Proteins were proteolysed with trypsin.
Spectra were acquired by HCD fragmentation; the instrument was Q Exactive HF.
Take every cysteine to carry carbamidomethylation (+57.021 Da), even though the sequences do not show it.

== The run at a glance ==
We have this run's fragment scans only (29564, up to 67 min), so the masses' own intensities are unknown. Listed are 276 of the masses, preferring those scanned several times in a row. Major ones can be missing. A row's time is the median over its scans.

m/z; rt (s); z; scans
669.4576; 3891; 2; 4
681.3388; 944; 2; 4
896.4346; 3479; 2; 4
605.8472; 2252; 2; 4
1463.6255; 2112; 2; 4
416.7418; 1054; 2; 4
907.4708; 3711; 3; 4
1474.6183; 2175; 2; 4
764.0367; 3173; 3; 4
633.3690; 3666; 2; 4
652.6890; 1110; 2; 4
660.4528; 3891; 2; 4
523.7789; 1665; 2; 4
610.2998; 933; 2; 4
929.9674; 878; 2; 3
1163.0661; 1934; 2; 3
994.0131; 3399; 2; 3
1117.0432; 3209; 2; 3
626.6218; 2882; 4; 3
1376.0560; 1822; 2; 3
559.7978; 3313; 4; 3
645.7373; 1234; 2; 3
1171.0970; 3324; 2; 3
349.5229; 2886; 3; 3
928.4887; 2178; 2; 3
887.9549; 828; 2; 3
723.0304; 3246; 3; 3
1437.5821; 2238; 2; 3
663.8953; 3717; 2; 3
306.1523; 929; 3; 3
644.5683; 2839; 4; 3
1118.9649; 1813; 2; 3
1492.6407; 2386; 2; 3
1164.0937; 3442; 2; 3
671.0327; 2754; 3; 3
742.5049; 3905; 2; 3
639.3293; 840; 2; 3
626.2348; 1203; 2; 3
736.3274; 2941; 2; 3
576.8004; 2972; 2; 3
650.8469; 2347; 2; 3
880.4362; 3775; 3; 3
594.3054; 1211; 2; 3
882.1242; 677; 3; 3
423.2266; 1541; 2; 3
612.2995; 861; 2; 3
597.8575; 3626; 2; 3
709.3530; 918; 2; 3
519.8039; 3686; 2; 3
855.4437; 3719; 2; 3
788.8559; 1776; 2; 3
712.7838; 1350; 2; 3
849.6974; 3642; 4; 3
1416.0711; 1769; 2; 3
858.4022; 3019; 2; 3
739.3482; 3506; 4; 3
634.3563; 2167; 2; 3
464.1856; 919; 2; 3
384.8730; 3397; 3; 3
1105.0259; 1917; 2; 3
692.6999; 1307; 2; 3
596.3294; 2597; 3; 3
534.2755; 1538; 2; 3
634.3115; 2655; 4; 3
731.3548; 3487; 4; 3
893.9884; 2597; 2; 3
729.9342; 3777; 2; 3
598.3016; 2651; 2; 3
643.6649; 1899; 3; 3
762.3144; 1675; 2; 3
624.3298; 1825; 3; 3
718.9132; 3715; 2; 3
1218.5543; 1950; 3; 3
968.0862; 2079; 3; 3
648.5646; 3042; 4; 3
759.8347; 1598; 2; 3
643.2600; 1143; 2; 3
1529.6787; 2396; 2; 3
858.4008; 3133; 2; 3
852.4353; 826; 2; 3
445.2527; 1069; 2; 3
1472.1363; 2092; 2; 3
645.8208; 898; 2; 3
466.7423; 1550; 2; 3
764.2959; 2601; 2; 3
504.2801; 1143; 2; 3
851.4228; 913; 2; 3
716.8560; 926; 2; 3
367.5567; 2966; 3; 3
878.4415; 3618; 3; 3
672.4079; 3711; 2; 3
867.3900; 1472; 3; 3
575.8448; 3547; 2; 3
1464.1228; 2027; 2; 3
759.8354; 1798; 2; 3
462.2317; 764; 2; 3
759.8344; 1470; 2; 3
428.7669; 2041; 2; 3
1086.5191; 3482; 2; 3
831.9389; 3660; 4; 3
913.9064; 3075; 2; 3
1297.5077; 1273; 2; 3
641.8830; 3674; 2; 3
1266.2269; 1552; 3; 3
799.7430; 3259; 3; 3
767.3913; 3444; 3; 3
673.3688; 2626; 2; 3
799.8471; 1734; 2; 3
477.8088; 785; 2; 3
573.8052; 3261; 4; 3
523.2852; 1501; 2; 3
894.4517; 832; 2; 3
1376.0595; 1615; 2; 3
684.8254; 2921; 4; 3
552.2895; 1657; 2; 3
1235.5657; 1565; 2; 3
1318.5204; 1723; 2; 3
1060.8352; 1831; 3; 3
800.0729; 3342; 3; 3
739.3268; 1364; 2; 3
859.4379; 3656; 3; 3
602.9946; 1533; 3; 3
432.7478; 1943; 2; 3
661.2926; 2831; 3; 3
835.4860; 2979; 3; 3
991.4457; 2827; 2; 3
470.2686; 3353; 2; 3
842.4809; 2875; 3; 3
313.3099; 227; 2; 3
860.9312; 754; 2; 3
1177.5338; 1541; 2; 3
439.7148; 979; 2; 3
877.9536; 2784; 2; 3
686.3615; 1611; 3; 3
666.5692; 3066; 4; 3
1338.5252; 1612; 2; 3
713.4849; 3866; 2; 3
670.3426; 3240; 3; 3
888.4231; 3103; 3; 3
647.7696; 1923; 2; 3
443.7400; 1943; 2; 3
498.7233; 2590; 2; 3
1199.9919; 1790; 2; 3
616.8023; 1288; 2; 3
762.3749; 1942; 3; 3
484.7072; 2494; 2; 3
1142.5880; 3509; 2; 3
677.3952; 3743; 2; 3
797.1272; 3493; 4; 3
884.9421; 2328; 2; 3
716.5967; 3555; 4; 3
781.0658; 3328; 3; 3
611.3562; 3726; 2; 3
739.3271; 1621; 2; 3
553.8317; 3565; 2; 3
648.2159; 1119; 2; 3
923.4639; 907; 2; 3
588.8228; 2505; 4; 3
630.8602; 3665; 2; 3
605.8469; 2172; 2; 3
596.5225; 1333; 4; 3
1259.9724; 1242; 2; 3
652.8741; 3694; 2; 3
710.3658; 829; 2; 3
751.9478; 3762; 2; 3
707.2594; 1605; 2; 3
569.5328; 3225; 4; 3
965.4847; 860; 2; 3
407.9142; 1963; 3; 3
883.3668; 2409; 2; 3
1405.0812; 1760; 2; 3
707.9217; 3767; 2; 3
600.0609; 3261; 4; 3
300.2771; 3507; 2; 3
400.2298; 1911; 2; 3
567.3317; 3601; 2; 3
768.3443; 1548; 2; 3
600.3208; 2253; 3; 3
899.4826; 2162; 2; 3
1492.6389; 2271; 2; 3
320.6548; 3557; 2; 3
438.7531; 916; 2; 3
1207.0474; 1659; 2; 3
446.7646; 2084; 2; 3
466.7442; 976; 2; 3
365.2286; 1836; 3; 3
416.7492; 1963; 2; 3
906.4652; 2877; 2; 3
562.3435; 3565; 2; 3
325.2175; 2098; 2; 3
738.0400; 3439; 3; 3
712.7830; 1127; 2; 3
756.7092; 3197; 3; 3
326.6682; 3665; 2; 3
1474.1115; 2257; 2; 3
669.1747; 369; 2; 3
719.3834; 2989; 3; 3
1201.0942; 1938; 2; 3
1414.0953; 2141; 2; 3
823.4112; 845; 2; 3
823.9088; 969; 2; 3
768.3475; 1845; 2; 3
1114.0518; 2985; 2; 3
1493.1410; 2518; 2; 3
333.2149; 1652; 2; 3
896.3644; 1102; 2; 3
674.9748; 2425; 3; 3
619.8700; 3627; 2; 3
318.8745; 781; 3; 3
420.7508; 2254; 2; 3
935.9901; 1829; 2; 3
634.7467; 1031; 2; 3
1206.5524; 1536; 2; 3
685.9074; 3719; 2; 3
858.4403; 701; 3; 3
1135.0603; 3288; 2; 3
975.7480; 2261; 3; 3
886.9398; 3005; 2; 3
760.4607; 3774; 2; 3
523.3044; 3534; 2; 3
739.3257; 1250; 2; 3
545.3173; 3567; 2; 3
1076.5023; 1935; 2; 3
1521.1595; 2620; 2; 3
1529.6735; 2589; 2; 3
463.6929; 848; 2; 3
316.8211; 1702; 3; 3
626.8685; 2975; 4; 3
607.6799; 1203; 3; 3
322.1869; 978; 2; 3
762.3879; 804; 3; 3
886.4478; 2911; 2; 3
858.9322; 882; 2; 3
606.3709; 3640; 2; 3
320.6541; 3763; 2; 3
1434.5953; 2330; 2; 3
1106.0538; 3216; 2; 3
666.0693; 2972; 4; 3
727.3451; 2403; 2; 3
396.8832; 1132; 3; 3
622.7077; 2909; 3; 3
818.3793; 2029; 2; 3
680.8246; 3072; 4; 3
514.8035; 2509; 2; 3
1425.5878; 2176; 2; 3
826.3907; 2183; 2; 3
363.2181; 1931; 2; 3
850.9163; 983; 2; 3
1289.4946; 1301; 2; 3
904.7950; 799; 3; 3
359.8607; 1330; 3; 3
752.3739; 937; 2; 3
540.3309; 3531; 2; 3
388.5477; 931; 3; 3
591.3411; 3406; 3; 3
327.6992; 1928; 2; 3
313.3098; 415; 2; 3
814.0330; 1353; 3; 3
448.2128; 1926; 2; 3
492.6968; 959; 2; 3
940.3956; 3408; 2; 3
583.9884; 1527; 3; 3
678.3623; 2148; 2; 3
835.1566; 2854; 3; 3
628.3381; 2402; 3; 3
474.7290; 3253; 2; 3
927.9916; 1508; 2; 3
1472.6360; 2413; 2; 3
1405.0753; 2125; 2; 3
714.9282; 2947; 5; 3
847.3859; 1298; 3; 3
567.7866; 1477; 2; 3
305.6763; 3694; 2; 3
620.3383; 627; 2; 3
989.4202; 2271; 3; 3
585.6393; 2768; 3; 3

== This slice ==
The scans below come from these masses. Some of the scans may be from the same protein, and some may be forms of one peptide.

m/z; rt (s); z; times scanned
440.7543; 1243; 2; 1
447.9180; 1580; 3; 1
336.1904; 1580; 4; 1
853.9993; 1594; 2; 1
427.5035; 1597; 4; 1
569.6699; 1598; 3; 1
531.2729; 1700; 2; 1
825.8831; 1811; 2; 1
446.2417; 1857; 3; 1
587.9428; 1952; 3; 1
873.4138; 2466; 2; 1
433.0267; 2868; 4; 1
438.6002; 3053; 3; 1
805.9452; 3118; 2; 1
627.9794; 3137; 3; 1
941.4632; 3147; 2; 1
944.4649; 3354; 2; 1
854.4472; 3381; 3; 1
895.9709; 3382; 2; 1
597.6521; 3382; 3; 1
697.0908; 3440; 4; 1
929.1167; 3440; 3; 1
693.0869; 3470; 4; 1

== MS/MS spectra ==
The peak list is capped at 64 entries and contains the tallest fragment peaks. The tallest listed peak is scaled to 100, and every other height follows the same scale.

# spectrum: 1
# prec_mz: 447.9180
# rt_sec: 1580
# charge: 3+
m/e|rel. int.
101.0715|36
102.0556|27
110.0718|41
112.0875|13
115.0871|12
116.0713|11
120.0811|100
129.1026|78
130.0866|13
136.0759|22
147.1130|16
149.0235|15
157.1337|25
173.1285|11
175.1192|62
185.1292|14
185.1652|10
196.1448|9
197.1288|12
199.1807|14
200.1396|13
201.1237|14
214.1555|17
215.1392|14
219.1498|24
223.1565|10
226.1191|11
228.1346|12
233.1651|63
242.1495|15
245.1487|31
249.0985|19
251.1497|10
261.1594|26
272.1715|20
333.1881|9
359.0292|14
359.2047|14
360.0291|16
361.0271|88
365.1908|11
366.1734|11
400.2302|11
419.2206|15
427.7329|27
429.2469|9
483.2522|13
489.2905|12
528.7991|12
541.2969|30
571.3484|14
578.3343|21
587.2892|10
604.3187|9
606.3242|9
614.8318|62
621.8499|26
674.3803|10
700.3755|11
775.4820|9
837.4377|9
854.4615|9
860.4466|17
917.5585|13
Assignment: IFVQHIDTGRR
Posterior probability: 99%
Fragment matches:
175.12 y1
489.29 y4
245.15 y4++
604.32 y5
359.20 y6++
854.46 y7
427.73 y7++
541.30 y9++
614.83 y10++
261.16 b2
587.29 y5-NH3
700.38 y6-NH3
837.44 y7-NH3
419.22 y7-NH3++
483.25 y8-NH3++
606.32 y10-NH3++
233.17 a2
200.14 internal VQ-CO
223.16 internal HI-CO
228.13 internal VQ
251.15 internal HI
365.19 internal VQH
101.07 imm(Q)
110.07 imm(H)
112.09 imm(R-NH3)
120.08 imm(F)

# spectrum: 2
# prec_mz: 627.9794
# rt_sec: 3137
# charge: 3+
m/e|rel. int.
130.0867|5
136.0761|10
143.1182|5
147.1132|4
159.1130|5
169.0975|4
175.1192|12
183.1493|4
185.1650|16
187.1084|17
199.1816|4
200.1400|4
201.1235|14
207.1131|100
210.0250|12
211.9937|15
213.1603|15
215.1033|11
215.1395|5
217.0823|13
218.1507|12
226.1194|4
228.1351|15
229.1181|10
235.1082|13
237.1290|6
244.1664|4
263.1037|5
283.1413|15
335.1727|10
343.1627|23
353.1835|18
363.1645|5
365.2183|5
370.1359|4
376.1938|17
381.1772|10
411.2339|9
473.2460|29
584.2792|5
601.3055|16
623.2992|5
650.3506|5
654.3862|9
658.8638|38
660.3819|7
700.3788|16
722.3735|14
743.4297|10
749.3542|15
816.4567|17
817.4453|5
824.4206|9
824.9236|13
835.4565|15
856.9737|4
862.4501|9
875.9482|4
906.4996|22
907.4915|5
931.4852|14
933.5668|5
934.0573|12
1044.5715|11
Assignment: SFDTDPANKAIVEEFAK
Posterior probability: 99%
Fragment matches:
147.11 y1
218.15 y2
365.22 y3
623.30 y5
722.37 y6
835.46 y7
906.50 y8
658.86 y12++
824.42 y15++
235.11 b2
130.09 y1-NH3
200.14 y2-H2O
201.12 y2-NH3
817.45 y7-H2O
650.35 y12-NH3++
207.11 a2
283.14 internal PAN
411.23 internal PANK
824.92 y15++ isotope

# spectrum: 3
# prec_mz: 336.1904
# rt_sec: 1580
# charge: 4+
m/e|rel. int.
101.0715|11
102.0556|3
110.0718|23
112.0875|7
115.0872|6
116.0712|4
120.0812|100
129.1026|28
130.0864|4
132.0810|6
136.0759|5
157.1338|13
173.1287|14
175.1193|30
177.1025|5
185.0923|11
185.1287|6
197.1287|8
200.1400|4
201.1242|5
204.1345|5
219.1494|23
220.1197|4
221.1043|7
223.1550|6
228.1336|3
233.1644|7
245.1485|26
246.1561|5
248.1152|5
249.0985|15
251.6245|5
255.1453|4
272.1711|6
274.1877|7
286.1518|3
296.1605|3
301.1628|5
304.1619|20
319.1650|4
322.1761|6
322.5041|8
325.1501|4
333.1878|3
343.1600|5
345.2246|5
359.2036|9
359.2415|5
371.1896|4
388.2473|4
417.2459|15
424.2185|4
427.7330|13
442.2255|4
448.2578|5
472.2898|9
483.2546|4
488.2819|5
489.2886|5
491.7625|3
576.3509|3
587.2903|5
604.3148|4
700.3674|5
The same neutral mass as scan 1, in a different charge state and at about the same time. The peaks in common include that scan's y1, y4, y4++, y5, y6++ and y7++.
Assignment: IFVQHIDTGRR
Posterior probability: 99%
Fragment matches:
175.12 y1
130.09 y3+++
489.29 y4
245.15 y4++
604.31 y5
359.20 y6++
427.73 y7++
491.76 y8++
488.28 b4
587.29 y5-NH3
700.37 y6-NH3
483.25 y8-NH3++
233.16 a2
200.14 internal VQ-CO
228.13 internal VQ
101.07 imm(Q)
110.07 imm(H)
112.09 imm(R-NH3)
120.08 imm(F)

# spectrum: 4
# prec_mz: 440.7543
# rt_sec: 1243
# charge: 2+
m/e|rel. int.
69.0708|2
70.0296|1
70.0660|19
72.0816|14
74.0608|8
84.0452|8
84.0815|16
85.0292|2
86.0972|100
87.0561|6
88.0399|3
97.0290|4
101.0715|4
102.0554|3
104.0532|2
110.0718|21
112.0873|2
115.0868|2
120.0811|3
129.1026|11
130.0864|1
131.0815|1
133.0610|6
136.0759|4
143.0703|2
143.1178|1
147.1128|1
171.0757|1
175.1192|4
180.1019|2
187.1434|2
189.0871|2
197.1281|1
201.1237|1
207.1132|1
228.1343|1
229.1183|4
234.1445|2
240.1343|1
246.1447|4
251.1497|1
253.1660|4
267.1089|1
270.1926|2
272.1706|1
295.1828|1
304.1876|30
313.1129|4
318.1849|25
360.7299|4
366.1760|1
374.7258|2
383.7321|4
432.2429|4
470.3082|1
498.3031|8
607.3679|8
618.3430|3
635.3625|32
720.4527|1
Assignment: LRVEHIN
Posterior probability: 70%
Competing matches: IRVEHLN (confidence 10%)
Mass alone cannot separate the I and L versions.
Fragment matches (first sequence):
133.06 y1
246.14 y2
270.19 b2
498.30 b4
635.36 b5
318.18 b5++
374.73 b6++
228.13 y2-H2O
229.12 y2-NH3
366.18 y3-NH3
253.17 b2-NH3
470.31 a4
607.37 a5
432.24 precursor-NH3++
251.15 internal HI
267.11 internal EH
72.08 imm(V)
84.05 imm(E-H2O)
86.10 imm(L/I)
87.06 imm(N)
102.06 imm(E)
110.07 imm(H)
112.09 imm(R-NH3)

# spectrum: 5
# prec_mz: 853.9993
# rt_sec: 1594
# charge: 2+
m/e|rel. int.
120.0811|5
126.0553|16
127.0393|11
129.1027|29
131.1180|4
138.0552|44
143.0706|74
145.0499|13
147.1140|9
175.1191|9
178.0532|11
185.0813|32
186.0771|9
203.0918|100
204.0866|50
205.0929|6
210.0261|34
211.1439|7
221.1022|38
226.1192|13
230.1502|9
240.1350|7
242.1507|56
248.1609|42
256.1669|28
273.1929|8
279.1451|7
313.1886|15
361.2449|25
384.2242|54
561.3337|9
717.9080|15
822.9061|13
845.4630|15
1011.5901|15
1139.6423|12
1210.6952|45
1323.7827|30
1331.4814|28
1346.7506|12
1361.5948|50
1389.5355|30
Assignment: AALQLAQGGHKTAVITK
Posterior probability: 99%
Fragment matches:
147.11 y1
248.16 y2
361.24 y3
1011.59 y10
1139.64 y11
1210.70 y12
1323.78 y13
256.17 b3
384.22 b4
1346.75 b14
129.10 y1-H2O
230.15 y2-H2O
561.33 y11-H2O++
717.91 y14-NH3++
313.19 internal ALQ

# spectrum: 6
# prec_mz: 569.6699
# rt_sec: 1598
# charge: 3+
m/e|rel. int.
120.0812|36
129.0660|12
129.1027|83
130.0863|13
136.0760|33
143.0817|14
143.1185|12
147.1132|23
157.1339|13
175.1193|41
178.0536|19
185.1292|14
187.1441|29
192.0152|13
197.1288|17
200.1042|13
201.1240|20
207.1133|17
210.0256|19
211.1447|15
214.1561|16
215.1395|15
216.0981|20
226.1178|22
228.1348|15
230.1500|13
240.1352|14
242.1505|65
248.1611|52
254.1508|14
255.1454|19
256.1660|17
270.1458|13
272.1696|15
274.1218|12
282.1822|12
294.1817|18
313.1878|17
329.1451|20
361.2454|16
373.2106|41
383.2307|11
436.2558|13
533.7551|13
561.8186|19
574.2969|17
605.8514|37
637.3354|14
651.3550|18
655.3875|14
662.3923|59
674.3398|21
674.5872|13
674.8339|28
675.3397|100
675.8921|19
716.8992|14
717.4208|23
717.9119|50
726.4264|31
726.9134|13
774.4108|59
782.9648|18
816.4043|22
Same neutral mass as scan 5, in a different charge state and at about the same time. The peaks in common include scan 5's b3, y1, y2 and y3.
Assignment: AALQLAQGGHKTAVITK
Posterior probability: 90%
Fragment matches:
147.11 y1
248.16 y2
361.25 y3
605.85 y12++
662.39 y13++
726.43 y14++
782.96 y15++
143.08 b2
256.17 b3
129.10 y1-H2O
130.09 y1-NH3
230.15 y2-H2O
561.82 y11-NH3++
717.42 y14-H2O++
717.91 y14-NH3++
313.19 internal ALQ

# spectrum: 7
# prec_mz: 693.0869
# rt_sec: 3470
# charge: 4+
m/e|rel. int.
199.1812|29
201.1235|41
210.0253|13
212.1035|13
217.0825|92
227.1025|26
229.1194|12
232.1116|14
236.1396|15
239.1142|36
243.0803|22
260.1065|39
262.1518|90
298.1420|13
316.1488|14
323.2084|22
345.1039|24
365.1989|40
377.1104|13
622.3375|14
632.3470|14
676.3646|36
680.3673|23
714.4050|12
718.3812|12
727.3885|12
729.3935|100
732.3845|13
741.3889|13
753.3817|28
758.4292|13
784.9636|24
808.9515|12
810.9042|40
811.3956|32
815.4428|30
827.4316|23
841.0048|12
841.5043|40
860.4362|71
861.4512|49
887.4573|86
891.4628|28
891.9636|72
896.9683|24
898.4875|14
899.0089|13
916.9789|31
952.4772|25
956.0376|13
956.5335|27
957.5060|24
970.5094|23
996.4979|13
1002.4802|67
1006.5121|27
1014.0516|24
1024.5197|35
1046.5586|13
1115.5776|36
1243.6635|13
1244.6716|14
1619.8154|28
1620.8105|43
Assignment: VCSEVFGSAIVDFDKIDSAPEEKAR
Posterior probability: 99%
Fragment matches:
632.35 y5
729.39 y6
365.20 y6++
887.46 y8
1002.48 y9
1115.58 y10
1243.66 y11
622.34 y11++
753.38 y13++
1620.81 y14
810.90 y14++
860.44 y15++
916.98 y16++
952.48 y17++
1024.52 y19++
732.38 y20+++
260.11 b2
232.11 a2
298.14 internal APE
316.15 internal SEV
377.11 internal CSE
1244.67 y11 isotope

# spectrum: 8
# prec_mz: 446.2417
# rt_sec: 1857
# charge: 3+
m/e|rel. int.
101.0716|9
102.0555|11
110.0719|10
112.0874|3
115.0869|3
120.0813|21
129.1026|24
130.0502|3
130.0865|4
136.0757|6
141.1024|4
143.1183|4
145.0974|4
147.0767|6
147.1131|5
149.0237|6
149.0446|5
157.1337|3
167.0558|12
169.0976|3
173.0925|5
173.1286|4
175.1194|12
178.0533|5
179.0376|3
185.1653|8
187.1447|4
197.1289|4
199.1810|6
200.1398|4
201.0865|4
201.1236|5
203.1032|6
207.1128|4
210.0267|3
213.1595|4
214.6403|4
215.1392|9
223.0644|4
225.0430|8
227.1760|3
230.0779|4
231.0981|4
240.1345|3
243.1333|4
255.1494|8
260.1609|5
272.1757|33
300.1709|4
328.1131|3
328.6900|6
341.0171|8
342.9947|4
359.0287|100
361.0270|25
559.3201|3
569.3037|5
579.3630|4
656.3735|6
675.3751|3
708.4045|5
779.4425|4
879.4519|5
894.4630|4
Assignment: VLETDAELYRK
Posterior probability: 90%
Fragment matches:
147.11 y1
579.36 y4
708.40 y5
779.44 y6
894.46 y7
213.16 b2
129.10 y1-H2O
130.09 y1-NH3
185.17 a2
102.06 imm(E)
112.09 imm(R-NH3)
136.08 imm(Y)

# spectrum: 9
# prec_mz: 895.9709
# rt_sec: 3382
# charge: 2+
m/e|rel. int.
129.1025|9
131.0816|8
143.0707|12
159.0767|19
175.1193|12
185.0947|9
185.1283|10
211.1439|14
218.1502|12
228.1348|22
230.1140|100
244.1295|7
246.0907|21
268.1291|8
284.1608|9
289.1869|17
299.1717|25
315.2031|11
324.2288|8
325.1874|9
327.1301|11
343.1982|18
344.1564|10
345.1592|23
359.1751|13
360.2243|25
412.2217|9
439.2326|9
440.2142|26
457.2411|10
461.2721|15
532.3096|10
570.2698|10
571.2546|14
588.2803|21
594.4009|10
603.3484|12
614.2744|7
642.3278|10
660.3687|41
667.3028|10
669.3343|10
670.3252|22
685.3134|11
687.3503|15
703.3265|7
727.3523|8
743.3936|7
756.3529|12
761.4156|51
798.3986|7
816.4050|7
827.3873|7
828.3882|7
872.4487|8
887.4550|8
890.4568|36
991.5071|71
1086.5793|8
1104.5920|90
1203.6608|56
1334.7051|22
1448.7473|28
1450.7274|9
Assignment: SAALNMVITETGAATAAAK
Posterior probability: 99%
Fragment matches:
218.15 y2
289.19 y3
360.22 y4
461.27 y5
532.31 y6
603.35 y7
660.37 y8
761.42 y9
890.46 y10
991.51 y11
1104.59 y12
1203.66 y13
1334.71 y14
1448.75 y15
159.08 b2
230.11 b3
343.20 b4
457.24 b5
588.28 b6
687.35 b7
129.10 y1-H2O
872.45 y10-H2O
1086.58 y12-H2O
325.19 b4-H2O
439.23 b5-H2O
440.21 b5-NH3
570.27 b6-H2O
571.25 b6-NH3
669.33 b7-H2O
670.33 b7-NH3
131.08 a2
315.20 a4
887.46 precursor-NH3++
185.13 internal AL
228.13 internal LN
244.13 internal AAT
246.09 internal NM
299.17 internal ALN
345.16 internal NMV
359.18 internal LNM

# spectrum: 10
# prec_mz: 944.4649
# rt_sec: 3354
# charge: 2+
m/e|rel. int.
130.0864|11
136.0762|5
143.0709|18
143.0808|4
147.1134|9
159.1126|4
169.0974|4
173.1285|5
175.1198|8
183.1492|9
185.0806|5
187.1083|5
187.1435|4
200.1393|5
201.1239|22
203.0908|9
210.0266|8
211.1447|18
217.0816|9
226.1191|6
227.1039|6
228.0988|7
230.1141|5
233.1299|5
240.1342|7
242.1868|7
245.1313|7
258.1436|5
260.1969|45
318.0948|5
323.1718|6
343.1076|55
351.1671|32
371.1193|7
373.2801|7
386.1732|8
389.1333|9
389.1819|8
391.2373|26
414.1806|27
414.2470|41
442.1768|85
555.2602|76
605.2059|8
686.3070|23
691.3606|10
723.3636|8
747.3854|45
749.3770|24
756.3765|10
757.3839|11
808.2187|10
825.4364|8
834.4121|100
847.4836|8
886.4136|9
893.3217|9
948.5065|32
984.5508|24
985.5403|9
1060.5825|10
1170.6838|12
Assignment: SADDSELSVHETFPLLK
Posterior probability: 75%
Fragment matches:
147.11 y1
260.20 y2
373.28 y3
847.48 y7
984.55 y8
389.13 b4
605.21 b6
130.09 y1-NH3
242.19 y2-H2O
371.12 b4-H2O

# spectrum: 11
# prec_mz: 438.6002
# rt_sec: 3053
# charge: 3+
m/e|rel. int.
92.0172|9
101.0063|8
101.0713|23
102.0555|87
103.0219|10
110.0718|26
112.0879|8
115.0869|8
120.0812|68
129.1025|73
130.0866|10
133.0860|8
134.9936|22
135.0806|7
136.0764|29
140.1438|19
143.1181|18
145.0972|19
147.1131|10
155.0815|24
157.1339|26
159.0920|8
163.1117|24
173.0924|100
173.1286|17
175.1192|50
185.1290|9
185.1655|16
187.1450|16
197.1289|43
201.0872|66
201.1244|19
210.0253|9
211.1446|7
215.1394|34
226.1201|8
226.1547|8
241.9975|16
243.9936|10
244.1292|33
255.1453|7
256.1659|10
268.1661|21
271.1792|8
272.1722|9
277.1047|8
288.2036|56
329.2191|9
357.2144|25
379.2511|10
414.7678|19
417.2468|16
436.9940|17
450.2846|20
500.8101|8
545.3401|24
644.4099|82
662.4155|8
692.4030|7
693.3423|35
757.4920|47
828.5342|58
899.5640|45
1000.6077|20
Assignment: AEITAALVKELR
Posterior probability: 99%
Fragment matches:
175.12 y1
288.20 y2
417.25 y3
545.34 y4
644.41 y5
757.49 y6
379.25 y6++
828.53 y7
414.77 y7++
899.56 y8
450.28 y8++
1000.61 y9
500.81 y9++
201.09 b2
271.18 y2-NH3
173.09 a2
226.12 internal TAA-H2O
244.13 internal TAA
256.17 internal AAL
357.21 internal VKE
102.06 imm(E)
112.09 imm(R-NH3)

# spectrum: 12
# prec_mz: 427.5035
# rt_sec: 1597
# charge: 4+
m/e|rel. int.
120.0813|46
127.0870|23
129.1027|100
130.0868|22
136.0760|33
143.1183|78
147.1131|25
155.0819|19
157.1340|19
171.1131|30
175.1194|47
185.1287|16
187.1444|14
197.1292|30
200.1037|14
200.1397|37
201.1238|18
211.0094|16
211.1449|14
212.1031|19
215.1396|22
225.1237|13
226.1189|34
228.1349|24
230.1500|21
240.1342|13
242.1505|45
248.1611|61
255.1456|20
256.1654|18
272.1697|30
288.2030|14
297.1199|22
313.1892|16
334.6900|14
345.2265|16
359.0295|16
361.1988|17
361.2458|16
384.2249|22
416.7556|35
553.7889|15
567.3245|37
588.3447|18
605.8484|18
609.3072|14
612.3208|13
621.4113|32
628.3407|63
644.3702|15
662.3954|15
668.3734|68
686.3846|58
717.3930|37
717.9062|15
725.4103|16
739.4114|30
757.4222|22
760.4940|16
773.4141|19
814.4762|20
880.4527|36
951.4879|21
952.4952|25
Same neutral mass as scan 5, at another charge and at about the same time. Shared peaks include scan 5's b3, b4, y1, y2 and y3.
Assignment: AALQLAQGGHKTAVITK
Posterior probability: 90%
Fragment matches:
147.11 y1
248.16 y2
361.25 y3
760.49 y7
605.85 y12++
662.40 y13++
256.17 b3
384.22 b4
129.10 y1-H2O
130.09 y1-NH3
230.15 y2-H2O
717.91 y14-NH3++

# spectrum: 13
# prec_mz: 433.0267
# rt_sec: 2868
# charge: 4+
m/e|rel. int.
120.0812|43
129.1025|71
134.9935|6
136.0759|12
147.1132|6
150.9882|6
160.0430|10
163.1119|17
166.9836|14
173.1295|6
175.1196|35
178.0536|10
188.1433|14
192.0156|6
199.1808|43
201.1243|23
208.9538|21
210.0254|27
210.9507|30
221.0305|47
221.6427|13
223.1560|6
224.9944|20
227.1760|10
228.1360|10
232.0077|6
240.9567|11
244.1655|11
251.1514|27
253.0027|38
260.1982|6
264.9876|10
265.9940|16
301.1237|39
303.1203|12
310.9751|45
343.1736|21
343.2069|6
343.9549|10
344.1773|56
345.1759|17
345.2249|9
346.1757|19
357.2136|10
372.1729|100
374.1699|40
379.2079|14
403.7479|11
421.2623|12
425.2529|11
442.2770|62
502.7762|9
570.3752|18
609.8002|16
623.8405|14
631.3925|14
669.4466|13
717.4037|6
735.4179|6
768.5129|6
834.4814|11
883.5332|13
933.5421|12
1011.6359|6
Assignment: LLGAIHLKDVVKPGIR
Posterior probability: 99%
Fragment matches:
175.12 y1
345.22 y3
442.28 y4
221.64 y4++
570.38 y5
669.45 y6
768.51 y7
883.53 y8
1011.64 y9
631.39 y11++
421.26 y11+++
227.18 b2
425.25 y4-NH3
199.18 a2
357.21 internal LKD
379.21 internal GAIH

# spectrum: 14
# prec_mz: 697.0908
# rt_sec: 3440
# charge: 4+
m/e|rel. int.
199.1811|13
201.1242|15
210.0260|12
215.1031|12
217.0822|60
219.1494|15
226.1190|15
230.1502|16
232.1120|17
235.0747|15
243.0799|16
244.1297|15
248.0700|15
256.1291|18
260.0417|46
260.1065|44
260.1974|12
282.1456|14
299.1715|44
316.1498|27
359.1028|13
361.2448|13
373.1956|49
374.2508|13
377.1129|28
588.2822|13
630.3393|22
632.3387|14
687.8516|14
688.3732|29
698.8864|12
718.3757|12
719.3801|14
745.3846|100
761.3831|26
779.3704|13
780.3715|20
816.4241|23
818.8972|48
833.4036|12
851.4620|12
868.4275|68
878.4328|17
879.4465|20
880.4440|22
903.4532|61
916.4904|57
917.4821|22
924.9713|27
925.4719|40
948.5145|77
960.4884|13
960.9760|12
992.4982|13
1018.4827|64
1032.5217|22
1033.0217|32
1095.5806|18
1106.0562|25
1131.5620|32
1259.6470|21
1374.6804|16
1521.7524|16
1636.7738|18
Against scan 7, this peptide measures about 16.02 Da heavier. Recurring here: that scan's b2 and y5. Moved by the same mass, divided by the ion's charge: that scan's y8 to 903.45, y9 to 1018.48, y11++ to 630.34, y13++ to 761.38, y14++ to 818.90.
Assignment: VCSEVFGSAIVDFDKIDSAP(+15.99)EEKAR
Posterior probability: 90%
Fragment matches:
374.25 y3
632.34 y5
745.38 y6
373.20 y6++
816.42 y7
903.45 y8
1018.48 y9
1131.56 y10
1259.65 y11
630.34 y11++
1374.68 y12
687.85 y12++
1521.75 y13
761.38 y13++
1636.77 y14
818.90 y14++
868.43 y15++
924.97 y16++
960.49 y17++
1032.52 y19++
1106.06 y20++
260.11 b2
232.11 a2
215.10 internal VD
217.08 internal SE
244.13 internal DK
248.07 internal CS
316.15 internal SEV
359.10 internal CSE-H2O
377.11 internal CSE
925.47 y16++ isotope
1033.02 y19++ isotope

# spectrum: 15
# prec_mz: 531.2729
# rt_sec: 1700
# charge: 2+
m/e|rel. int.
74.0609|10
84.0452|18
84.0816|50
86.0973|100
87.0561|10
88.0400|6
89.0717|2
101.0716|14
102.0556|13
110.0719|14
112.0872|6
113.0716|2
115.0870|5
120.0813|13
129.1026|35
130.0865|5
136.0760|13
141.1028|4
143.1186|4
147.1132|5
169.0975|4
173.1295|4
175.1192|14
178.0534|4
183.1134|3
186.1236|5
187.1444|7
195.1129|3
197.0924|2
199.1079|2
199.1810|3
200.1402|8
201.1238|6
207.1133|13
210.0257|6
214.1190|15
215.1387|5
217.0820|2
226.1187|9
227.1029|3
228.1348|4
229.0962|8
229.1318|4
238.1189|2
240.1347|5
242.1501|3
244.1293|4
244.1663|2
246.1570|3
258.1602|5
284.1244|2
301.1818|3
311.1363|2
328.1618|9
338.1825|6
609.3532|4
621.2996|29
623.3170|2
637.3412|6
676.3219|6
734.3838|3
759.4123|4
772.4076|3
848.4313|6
Assignment: VNNLPGEYR
Posterior probability: 95%
Fragment matches:
175.12 y1
338.18 y2
621.30 y5
734.38 y6
848.43 y7
214.12 b2
328.16 b3
197.09 b2-NH3
311.14 b3-NH3
186.12 a2
284.12 internal PGE
84.05 imm(E-H2O)
86.10 imm(L/I)
87.06 imm(N)
102.06 imm(E)
112.09 imm(R-NH3)
136.08 imm(Y)

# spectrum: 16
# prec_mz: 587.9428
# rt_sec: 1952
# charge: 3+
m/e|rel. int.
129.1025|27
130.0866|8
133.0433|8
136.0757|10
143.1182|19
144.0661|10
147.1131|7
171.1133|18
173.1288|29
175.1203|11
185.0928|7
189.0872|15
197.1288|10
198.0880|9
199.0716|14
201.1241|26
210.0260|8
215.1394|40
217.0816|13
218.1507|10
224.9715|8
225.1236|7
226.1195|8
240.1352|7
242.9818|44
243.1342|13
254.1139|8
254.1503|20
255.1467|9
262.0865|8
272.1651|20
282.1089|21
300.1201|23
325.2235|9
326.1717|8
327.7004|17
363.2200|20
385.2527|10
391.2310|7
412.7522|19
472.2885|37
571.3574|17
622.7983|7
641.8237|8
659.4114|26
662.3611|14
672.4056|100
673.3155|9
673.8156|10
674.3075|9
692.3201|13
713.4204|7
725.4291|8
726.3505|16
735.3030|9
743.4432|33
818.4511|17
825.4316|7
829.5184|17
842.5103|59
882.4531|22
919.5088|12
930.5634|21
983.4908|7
Assignment: DTTVTTCTGVEM(+15.99)FRK
Posterior probability: 90%
Fragment matches:
147.11 y1
726.35 y5
825.43 y6
882.45 y7
983.49 y8
622.80 y10++
673.32 y11++
217.08 b2
129.10 y1-H2O
130.09 y1-NH3
662.36 y5-CH4SO
818.45 y7-CH4SO
199.07 b2-H2O
300.12 b3-H2O
189.09 a2
133.04 imm(C(cam))
673.82 y11++ isotope

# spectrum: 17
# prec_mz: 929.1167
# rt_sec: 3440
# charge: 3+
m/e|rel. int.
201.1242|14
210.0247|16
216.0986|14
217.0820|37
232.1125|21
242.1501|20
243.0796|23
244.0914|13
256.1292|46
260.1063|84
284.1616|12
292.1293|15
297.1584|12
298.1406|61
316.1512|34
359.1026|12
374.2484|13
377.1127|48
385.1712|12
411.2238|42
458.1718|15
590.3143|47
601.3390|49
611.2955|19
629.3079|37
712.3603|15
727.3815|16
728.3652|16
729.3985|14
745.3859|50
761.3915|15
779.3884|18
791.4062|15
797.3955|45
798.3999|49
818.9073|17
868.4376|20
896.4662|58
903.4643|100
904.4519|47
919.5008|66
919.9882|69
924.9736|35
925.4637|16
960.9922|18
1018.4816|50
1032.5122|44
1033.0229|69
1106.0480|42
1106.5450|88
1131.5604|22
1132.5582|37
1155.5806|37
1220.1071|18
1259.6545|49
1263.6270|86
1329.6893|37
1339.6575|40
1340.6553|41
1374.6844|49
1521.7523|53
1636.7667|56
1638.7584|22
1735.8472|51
Same neutral mass as scan 14, in a different charge state and at about the same time. Shared peaks include that scan's y13, y13++, y14, y14++, y15++, y16++, y19++ and y20++.
Assignment: VCSEVFGSAIVDFDKIDSAP(+15.99)EEKAR
Posterior probability: 70%
Fragment matches:
374.25 y3
745.39 y6
903.46 y8
1018.48 y9
1131.56 y10
1259.65 y11
1374.68 y12
1521.75 y13
761.39 y13++
1636.77 y14
818.91 y14++
1735.85 y15
868.44 y15++
924.97 y16++
1032.51 y19++
1106.05 y20++
1155.58 y21++
1220.11 y22++
1263.63 y23++
260.11 b2
727.38 y6-H2O
728.37 y6-NH3
798.40 y7-H2O
458.17 b4-H2O
232.11 a2
216.10 internal GSA
217.08 internal SE
292.13 internal FGS
298.14 internal SEV-H2O
316.15 internal SEV
359.10 internal CSE-H2O
377.11 internal CSE
1033.02 y19++ isotope
1106.55 y20++ isotope

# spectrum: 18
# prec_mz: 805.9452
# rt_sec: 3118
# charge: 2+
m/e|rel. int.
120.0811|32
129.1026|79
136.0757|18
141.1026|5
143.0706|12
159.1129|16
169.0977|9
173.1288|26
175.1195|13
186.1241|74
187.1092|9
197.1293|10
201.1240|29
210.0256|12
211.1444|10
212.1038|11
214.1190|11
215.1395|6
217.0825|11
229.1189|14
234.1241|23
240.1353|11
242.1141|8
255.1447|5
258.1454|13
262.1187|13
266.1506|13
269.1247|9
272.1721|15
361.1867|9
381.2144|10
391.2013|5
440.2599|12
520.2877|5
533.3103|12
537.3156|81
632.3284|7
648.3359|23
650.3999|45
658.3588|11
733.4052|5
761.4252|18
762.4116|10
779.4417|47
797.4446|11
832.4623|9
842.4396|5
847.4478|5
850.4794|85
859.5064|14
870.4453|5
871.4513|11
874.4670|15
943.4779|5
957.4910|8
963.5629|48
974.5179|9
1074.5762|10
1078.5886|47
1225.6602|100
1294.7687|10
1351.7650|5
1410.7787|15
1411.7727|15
Assignment: SLGKFDLAEIPPAPR
Posterior probability: 99%
Fragment matches:
175.12 y1
272.17 y2
440.26 y4
537.32 y5
650.40 y6
779.44 y7
850.48 y8
963.56 y9
1078.59 y10
1225.66 y11
1410.78 y13
201.12 b2
258.15 b3
533.31 b5
648.34 b6
761.43 b7
381.21 b7++
832.46 b8
1074.58 b10
255.14 y2-NH3
520.29 y5-NH3
762.41 y7-NH3
240.14 b3-H2O
173.13 a2
797.44 precursor-NH3++
141.10 internal PA-CO
169.10 internal PA
186.12 internal GK
211.14 internal IP
229.12 internal DL
266.15 internal PPA
391.20 internal KFD
120.08 imm(F)
1411.77 y13 isotope

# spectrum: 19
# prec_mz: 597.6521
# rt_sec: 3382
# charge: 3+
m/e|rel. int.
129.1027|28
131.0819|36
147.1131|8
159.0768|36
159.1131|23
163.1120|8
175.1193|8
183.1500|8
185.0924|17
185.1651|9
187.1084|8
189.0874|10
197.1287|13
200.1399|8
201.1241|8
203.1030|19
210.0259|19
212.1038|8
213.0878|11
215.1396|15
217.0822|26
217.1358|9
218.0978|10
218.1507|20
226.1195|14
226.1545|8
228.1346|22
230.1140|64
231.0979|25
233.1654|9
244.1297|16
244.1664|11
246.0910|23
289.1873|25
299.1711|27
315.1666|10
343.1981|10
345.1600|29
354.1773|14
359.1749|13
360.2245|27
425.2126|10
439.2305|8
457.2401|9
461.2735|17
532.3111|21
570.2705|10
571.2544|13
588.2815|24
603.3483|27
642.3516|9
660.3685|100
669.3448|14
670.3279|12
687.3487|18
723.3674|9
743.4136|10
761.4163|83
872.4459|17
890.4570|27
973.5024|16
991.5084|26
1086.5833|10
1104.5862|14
The same neutral mass as scan 9, in a different charge state and at about the same time. Recurring here: scan 9's y5, y6, y7, y8, y9, y10, y11 and y12.
Assignment: SAALNMVITETGAATAAAK
Posterior probability: 99%
Fragment matches:
147.11 y1
218.15 y2
289.19 y3
360.22 y4
461.27 y5
532.31 y6
603.35 y7
660.37 y8
761.42 y9
890.46 y10
991.51 y11
1104.59 y12
159.08 b2
230.11 b3
343.20 b4
457.24 b5
588.28 b6
687.35 b7
129.10 y1-H2O
200.14 y2-H2O
201.12 y2-NH3
642.35 y8-H2O
872.45 y10-H2O
973.50 y11-H2O
1086.58 y12-H2O
212.10 b3-H2O
439.23 b5-H2O
570.27 b6-H2O
571.25 b6-NH3
669.34 b7-H2O
670.33 b7-NH3
131.08 a2
197.13 internal IT-H2O
203.10 internal TE-CO
213.09 internal TE-H2O
215.14 internal IT
218.10 internal NM-CO
226.12 internal AAT-H2O
228.13 internal LN
231.10 internal TE
244.13 internal AAT
246.09 internal NM
299.17 internal ALN
315.17 internal AATA
345.16 internal NMV
359.17 internal LNM

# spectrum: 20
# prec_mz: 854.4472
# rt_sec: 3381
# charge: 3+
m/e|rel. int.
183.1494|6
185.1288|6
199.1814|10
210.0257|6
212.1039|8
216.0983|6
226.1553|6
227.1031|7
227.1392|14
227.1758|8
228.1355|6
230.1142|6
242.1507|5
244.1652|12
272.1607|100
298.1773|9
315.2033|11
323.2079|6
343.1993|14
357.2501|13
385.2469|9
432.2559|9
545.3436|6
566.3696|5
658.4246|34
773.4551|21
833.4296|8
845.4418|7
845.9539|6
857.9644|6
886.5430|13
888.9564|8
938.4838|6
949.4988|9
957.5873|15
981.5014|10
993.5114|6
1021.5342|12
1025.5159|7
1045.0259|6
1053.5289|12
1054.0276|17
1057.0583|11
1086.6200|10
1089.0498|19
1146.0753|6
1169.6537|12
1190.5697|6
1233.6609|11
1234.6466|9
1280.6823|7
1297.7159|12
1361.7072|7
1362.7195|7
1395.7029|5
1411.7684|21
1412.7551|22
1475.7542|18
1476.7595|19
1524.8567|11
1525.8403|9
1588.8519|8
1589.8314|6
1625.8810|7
Assignment: TGLIAGSGGASTLNQM(+15.99)EALDILREK
Posterior probability: 99%
Fragment matches:
432.26 y3
545.34 y4
658.42 y5
773.46 y6
886.54 y7
957.59 y8
1086.62 y9
1233.66 y10
1361.71 y11
1475.75 y12
1588.85 y13
845.44 y14++
888.96 y15++
981.50 y18++
1053.53 y20++
1089.05 y21++
272.16 b3
385.25 b4
1169.65 y10-CH4SO
1297.72 y11-CH4SO
1625.88 y14-CH4SO
949.50 y18-CH4SO++
1021.53 y20-CH4SO++
1045.03 y20-NH3++
244.17 a3
357.25 a4
185.13 internal IA
199.18 internal LI-CO
216.10 internal AGS
227.18 internal LI
228.14 internal LN
242.15 internal IAG
1054.03 y20++ isotope
1362.72 y11 isotope
1476.76 y12 isotope

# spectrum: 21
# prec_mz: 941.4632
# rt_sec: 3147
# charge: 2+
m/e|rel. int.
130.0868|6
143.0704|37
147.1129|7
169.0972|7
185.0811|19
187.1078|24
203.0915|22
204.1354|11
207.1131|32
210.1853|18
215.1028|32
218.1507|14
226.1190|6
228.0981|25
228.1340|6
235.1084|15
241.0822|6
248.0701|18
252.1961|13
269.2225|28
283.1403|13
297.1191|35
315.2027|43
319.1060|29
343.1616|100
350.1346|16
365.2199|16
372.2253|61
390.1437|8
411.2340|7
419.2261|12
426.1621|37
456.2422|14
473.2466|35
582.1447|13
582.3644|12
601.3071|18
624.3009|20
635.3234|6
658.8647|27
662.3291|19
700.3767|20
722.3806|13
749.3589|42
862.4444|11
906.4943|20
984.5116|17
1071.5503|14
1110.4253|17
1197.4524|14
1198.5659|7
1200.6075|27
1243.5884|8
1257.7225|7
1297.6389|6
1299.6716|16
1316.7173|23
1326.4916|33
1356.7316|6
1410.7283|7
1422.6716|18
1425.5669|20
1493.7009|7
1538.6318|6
Same neutral mass as scan 2, in a different charge state and at about the same time. Shared peaks include that scan's b2, y1, y2, y3, y6, y8 and y12++.
Assignment: SFDTDPANKAIVEEFAK
Posterior probability: 99%
Fragment matches:
147.11 y1
218.15 y2
365.22 y3
722.38 y6
906.49 y8
1316.72 y12
658.86 y12++
235.11 b2
350.13 b3
130.09 y1-NH3
207.11 a2

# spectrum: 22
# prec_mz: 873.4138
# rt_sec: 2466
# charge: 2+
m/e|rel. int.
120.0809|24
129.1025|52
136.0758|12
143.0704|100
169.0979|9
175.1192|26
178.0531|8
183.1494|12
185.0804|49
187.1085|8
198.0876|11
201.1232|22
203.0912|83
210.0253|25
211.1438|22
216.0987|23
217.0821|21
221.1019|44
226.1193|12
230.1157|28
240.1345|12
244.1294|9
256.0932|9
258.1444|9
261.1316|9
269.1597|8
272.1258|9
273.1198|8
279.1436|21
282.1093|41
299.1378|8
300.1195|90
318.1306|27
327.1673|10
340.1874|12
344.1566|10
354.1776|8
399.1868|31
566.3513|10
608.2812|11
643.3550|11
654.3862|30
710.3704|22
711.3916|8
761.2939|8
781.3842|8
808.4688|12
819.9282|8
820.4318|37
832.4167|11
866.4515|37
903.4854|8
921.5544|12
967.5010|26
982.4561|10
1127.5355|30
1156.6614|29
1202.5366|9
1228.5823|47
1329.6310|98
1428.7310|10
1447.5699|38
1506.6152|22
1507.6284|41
Relative to scan 16, this peptide measures about 15.99 Da lighter. Shared peaks include scan 16's b2. Moved by the same mass: that scan's y5 to 710.37, y7 to 866.45, y8 to 967.50.
Assignment: DTTVTTCTGVEMFRK
Posterior probability: 99%
Fragment matches:
710.37 y5
866.45 y7
967.50 y8
1127.54 y9
1228.58 y10
1329.63 y11
217.08 b2
318.13 b3
129.10 y1-H2O
300.12 b3-H2O
399.19 b4-H2O
240.13 internal TGV-H2O
258.14 internal TGV
120.08 imm(F)

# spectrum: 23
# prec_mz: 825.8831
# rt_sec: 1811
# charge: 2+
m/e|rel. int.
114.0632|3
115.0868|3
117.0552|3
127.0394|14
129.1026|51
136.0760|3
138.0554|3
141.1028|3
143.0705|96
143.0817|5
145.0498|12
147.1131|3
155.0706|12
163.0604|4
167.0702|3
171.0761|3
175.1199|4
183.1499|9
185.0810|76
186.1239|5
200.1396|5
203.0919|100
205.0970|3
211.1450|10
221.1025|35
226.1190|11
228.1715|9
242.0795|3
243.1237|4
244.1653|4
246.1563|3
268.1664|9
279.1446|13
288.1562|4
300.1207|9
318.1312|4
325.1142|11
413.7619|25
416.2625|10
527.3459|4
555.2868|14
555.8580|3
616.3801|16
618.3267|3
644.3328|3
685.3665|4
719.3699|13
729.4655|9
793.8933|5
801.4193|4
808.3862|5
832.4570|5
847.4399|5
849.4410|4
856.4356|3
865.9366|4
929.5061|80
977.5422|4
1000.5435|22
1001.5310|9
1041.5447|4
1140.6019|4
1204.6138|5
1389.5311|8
Assignment: TSEEGM(+15.99)APLTSDAVAR
Posterior probability: 99%
Fragment matches:
175.12 y1
246.16 y2
416.26 y4
618.33 y6
719.37 y7
832.46 y8
929.51 y9
1000.54 y10
1204.61 y12
318.13 b3
1140.60 y12-CH4SO
171.08 b2-H2O
300.12 b3-H2O
793.89 precursor-CH4SO++

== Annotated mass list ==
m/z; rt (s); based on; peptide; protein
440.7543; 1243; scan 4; LRVEHIN (I or L uncertain); TOP1
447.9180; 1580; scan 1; IFVQHIDTGRR; -
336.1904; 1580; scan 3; IFVQHIDTGRR; -
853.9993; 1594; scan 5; AALQLAQGGHKTAVITK; -
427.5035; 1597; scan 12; AALQLAQGGHKTAVITK; -
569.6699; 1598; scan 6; AALQLAQGGHKTAVITK; -
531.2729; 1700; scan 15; VNNLPGEYR; -
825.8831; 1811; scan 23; TSEEGM(+15.99)APLTSDAVAR; -
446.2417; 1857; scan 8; VLETDAELYRK; -
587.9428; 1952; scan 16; DTTVTTCTGVEM(+15.99)FRK; -
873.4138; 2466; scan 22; DTTVTTCTGVEMFRK; -
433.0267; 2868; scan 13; LLGAIHLKDVVKPGIR; -
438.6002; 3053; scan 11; AEITAALVKELR; -
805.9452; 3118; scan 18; SLGKFDLAEIPPAPR; -
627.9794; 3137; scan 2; SFDTDPANKAIVEEFAK; -
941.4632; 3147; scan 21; SFDTDPANKAIVEEFAK; -
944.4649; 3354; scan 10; SADDSELSVHETFPLLK (uncertain); -
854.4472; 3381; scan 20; TGLIAGSGGASTLNQM(+15.99)EALDILREK; -
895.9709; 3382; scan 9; SAALNMVITETGAATAAAK; -
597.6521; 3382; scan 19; SAALNMVITETGAATAAAK; -
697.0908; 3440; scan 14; VCSEVFGSAIVDFDKIDSAP(+15.99)EEKAR; -
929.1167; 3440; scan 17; VCSEVFGSAIVDFDKIDSAP(+15.99)EEKAR (uncertain); -
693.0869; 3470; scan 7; VCSEVFGSAIVDFDKIDSAPEEKAR; -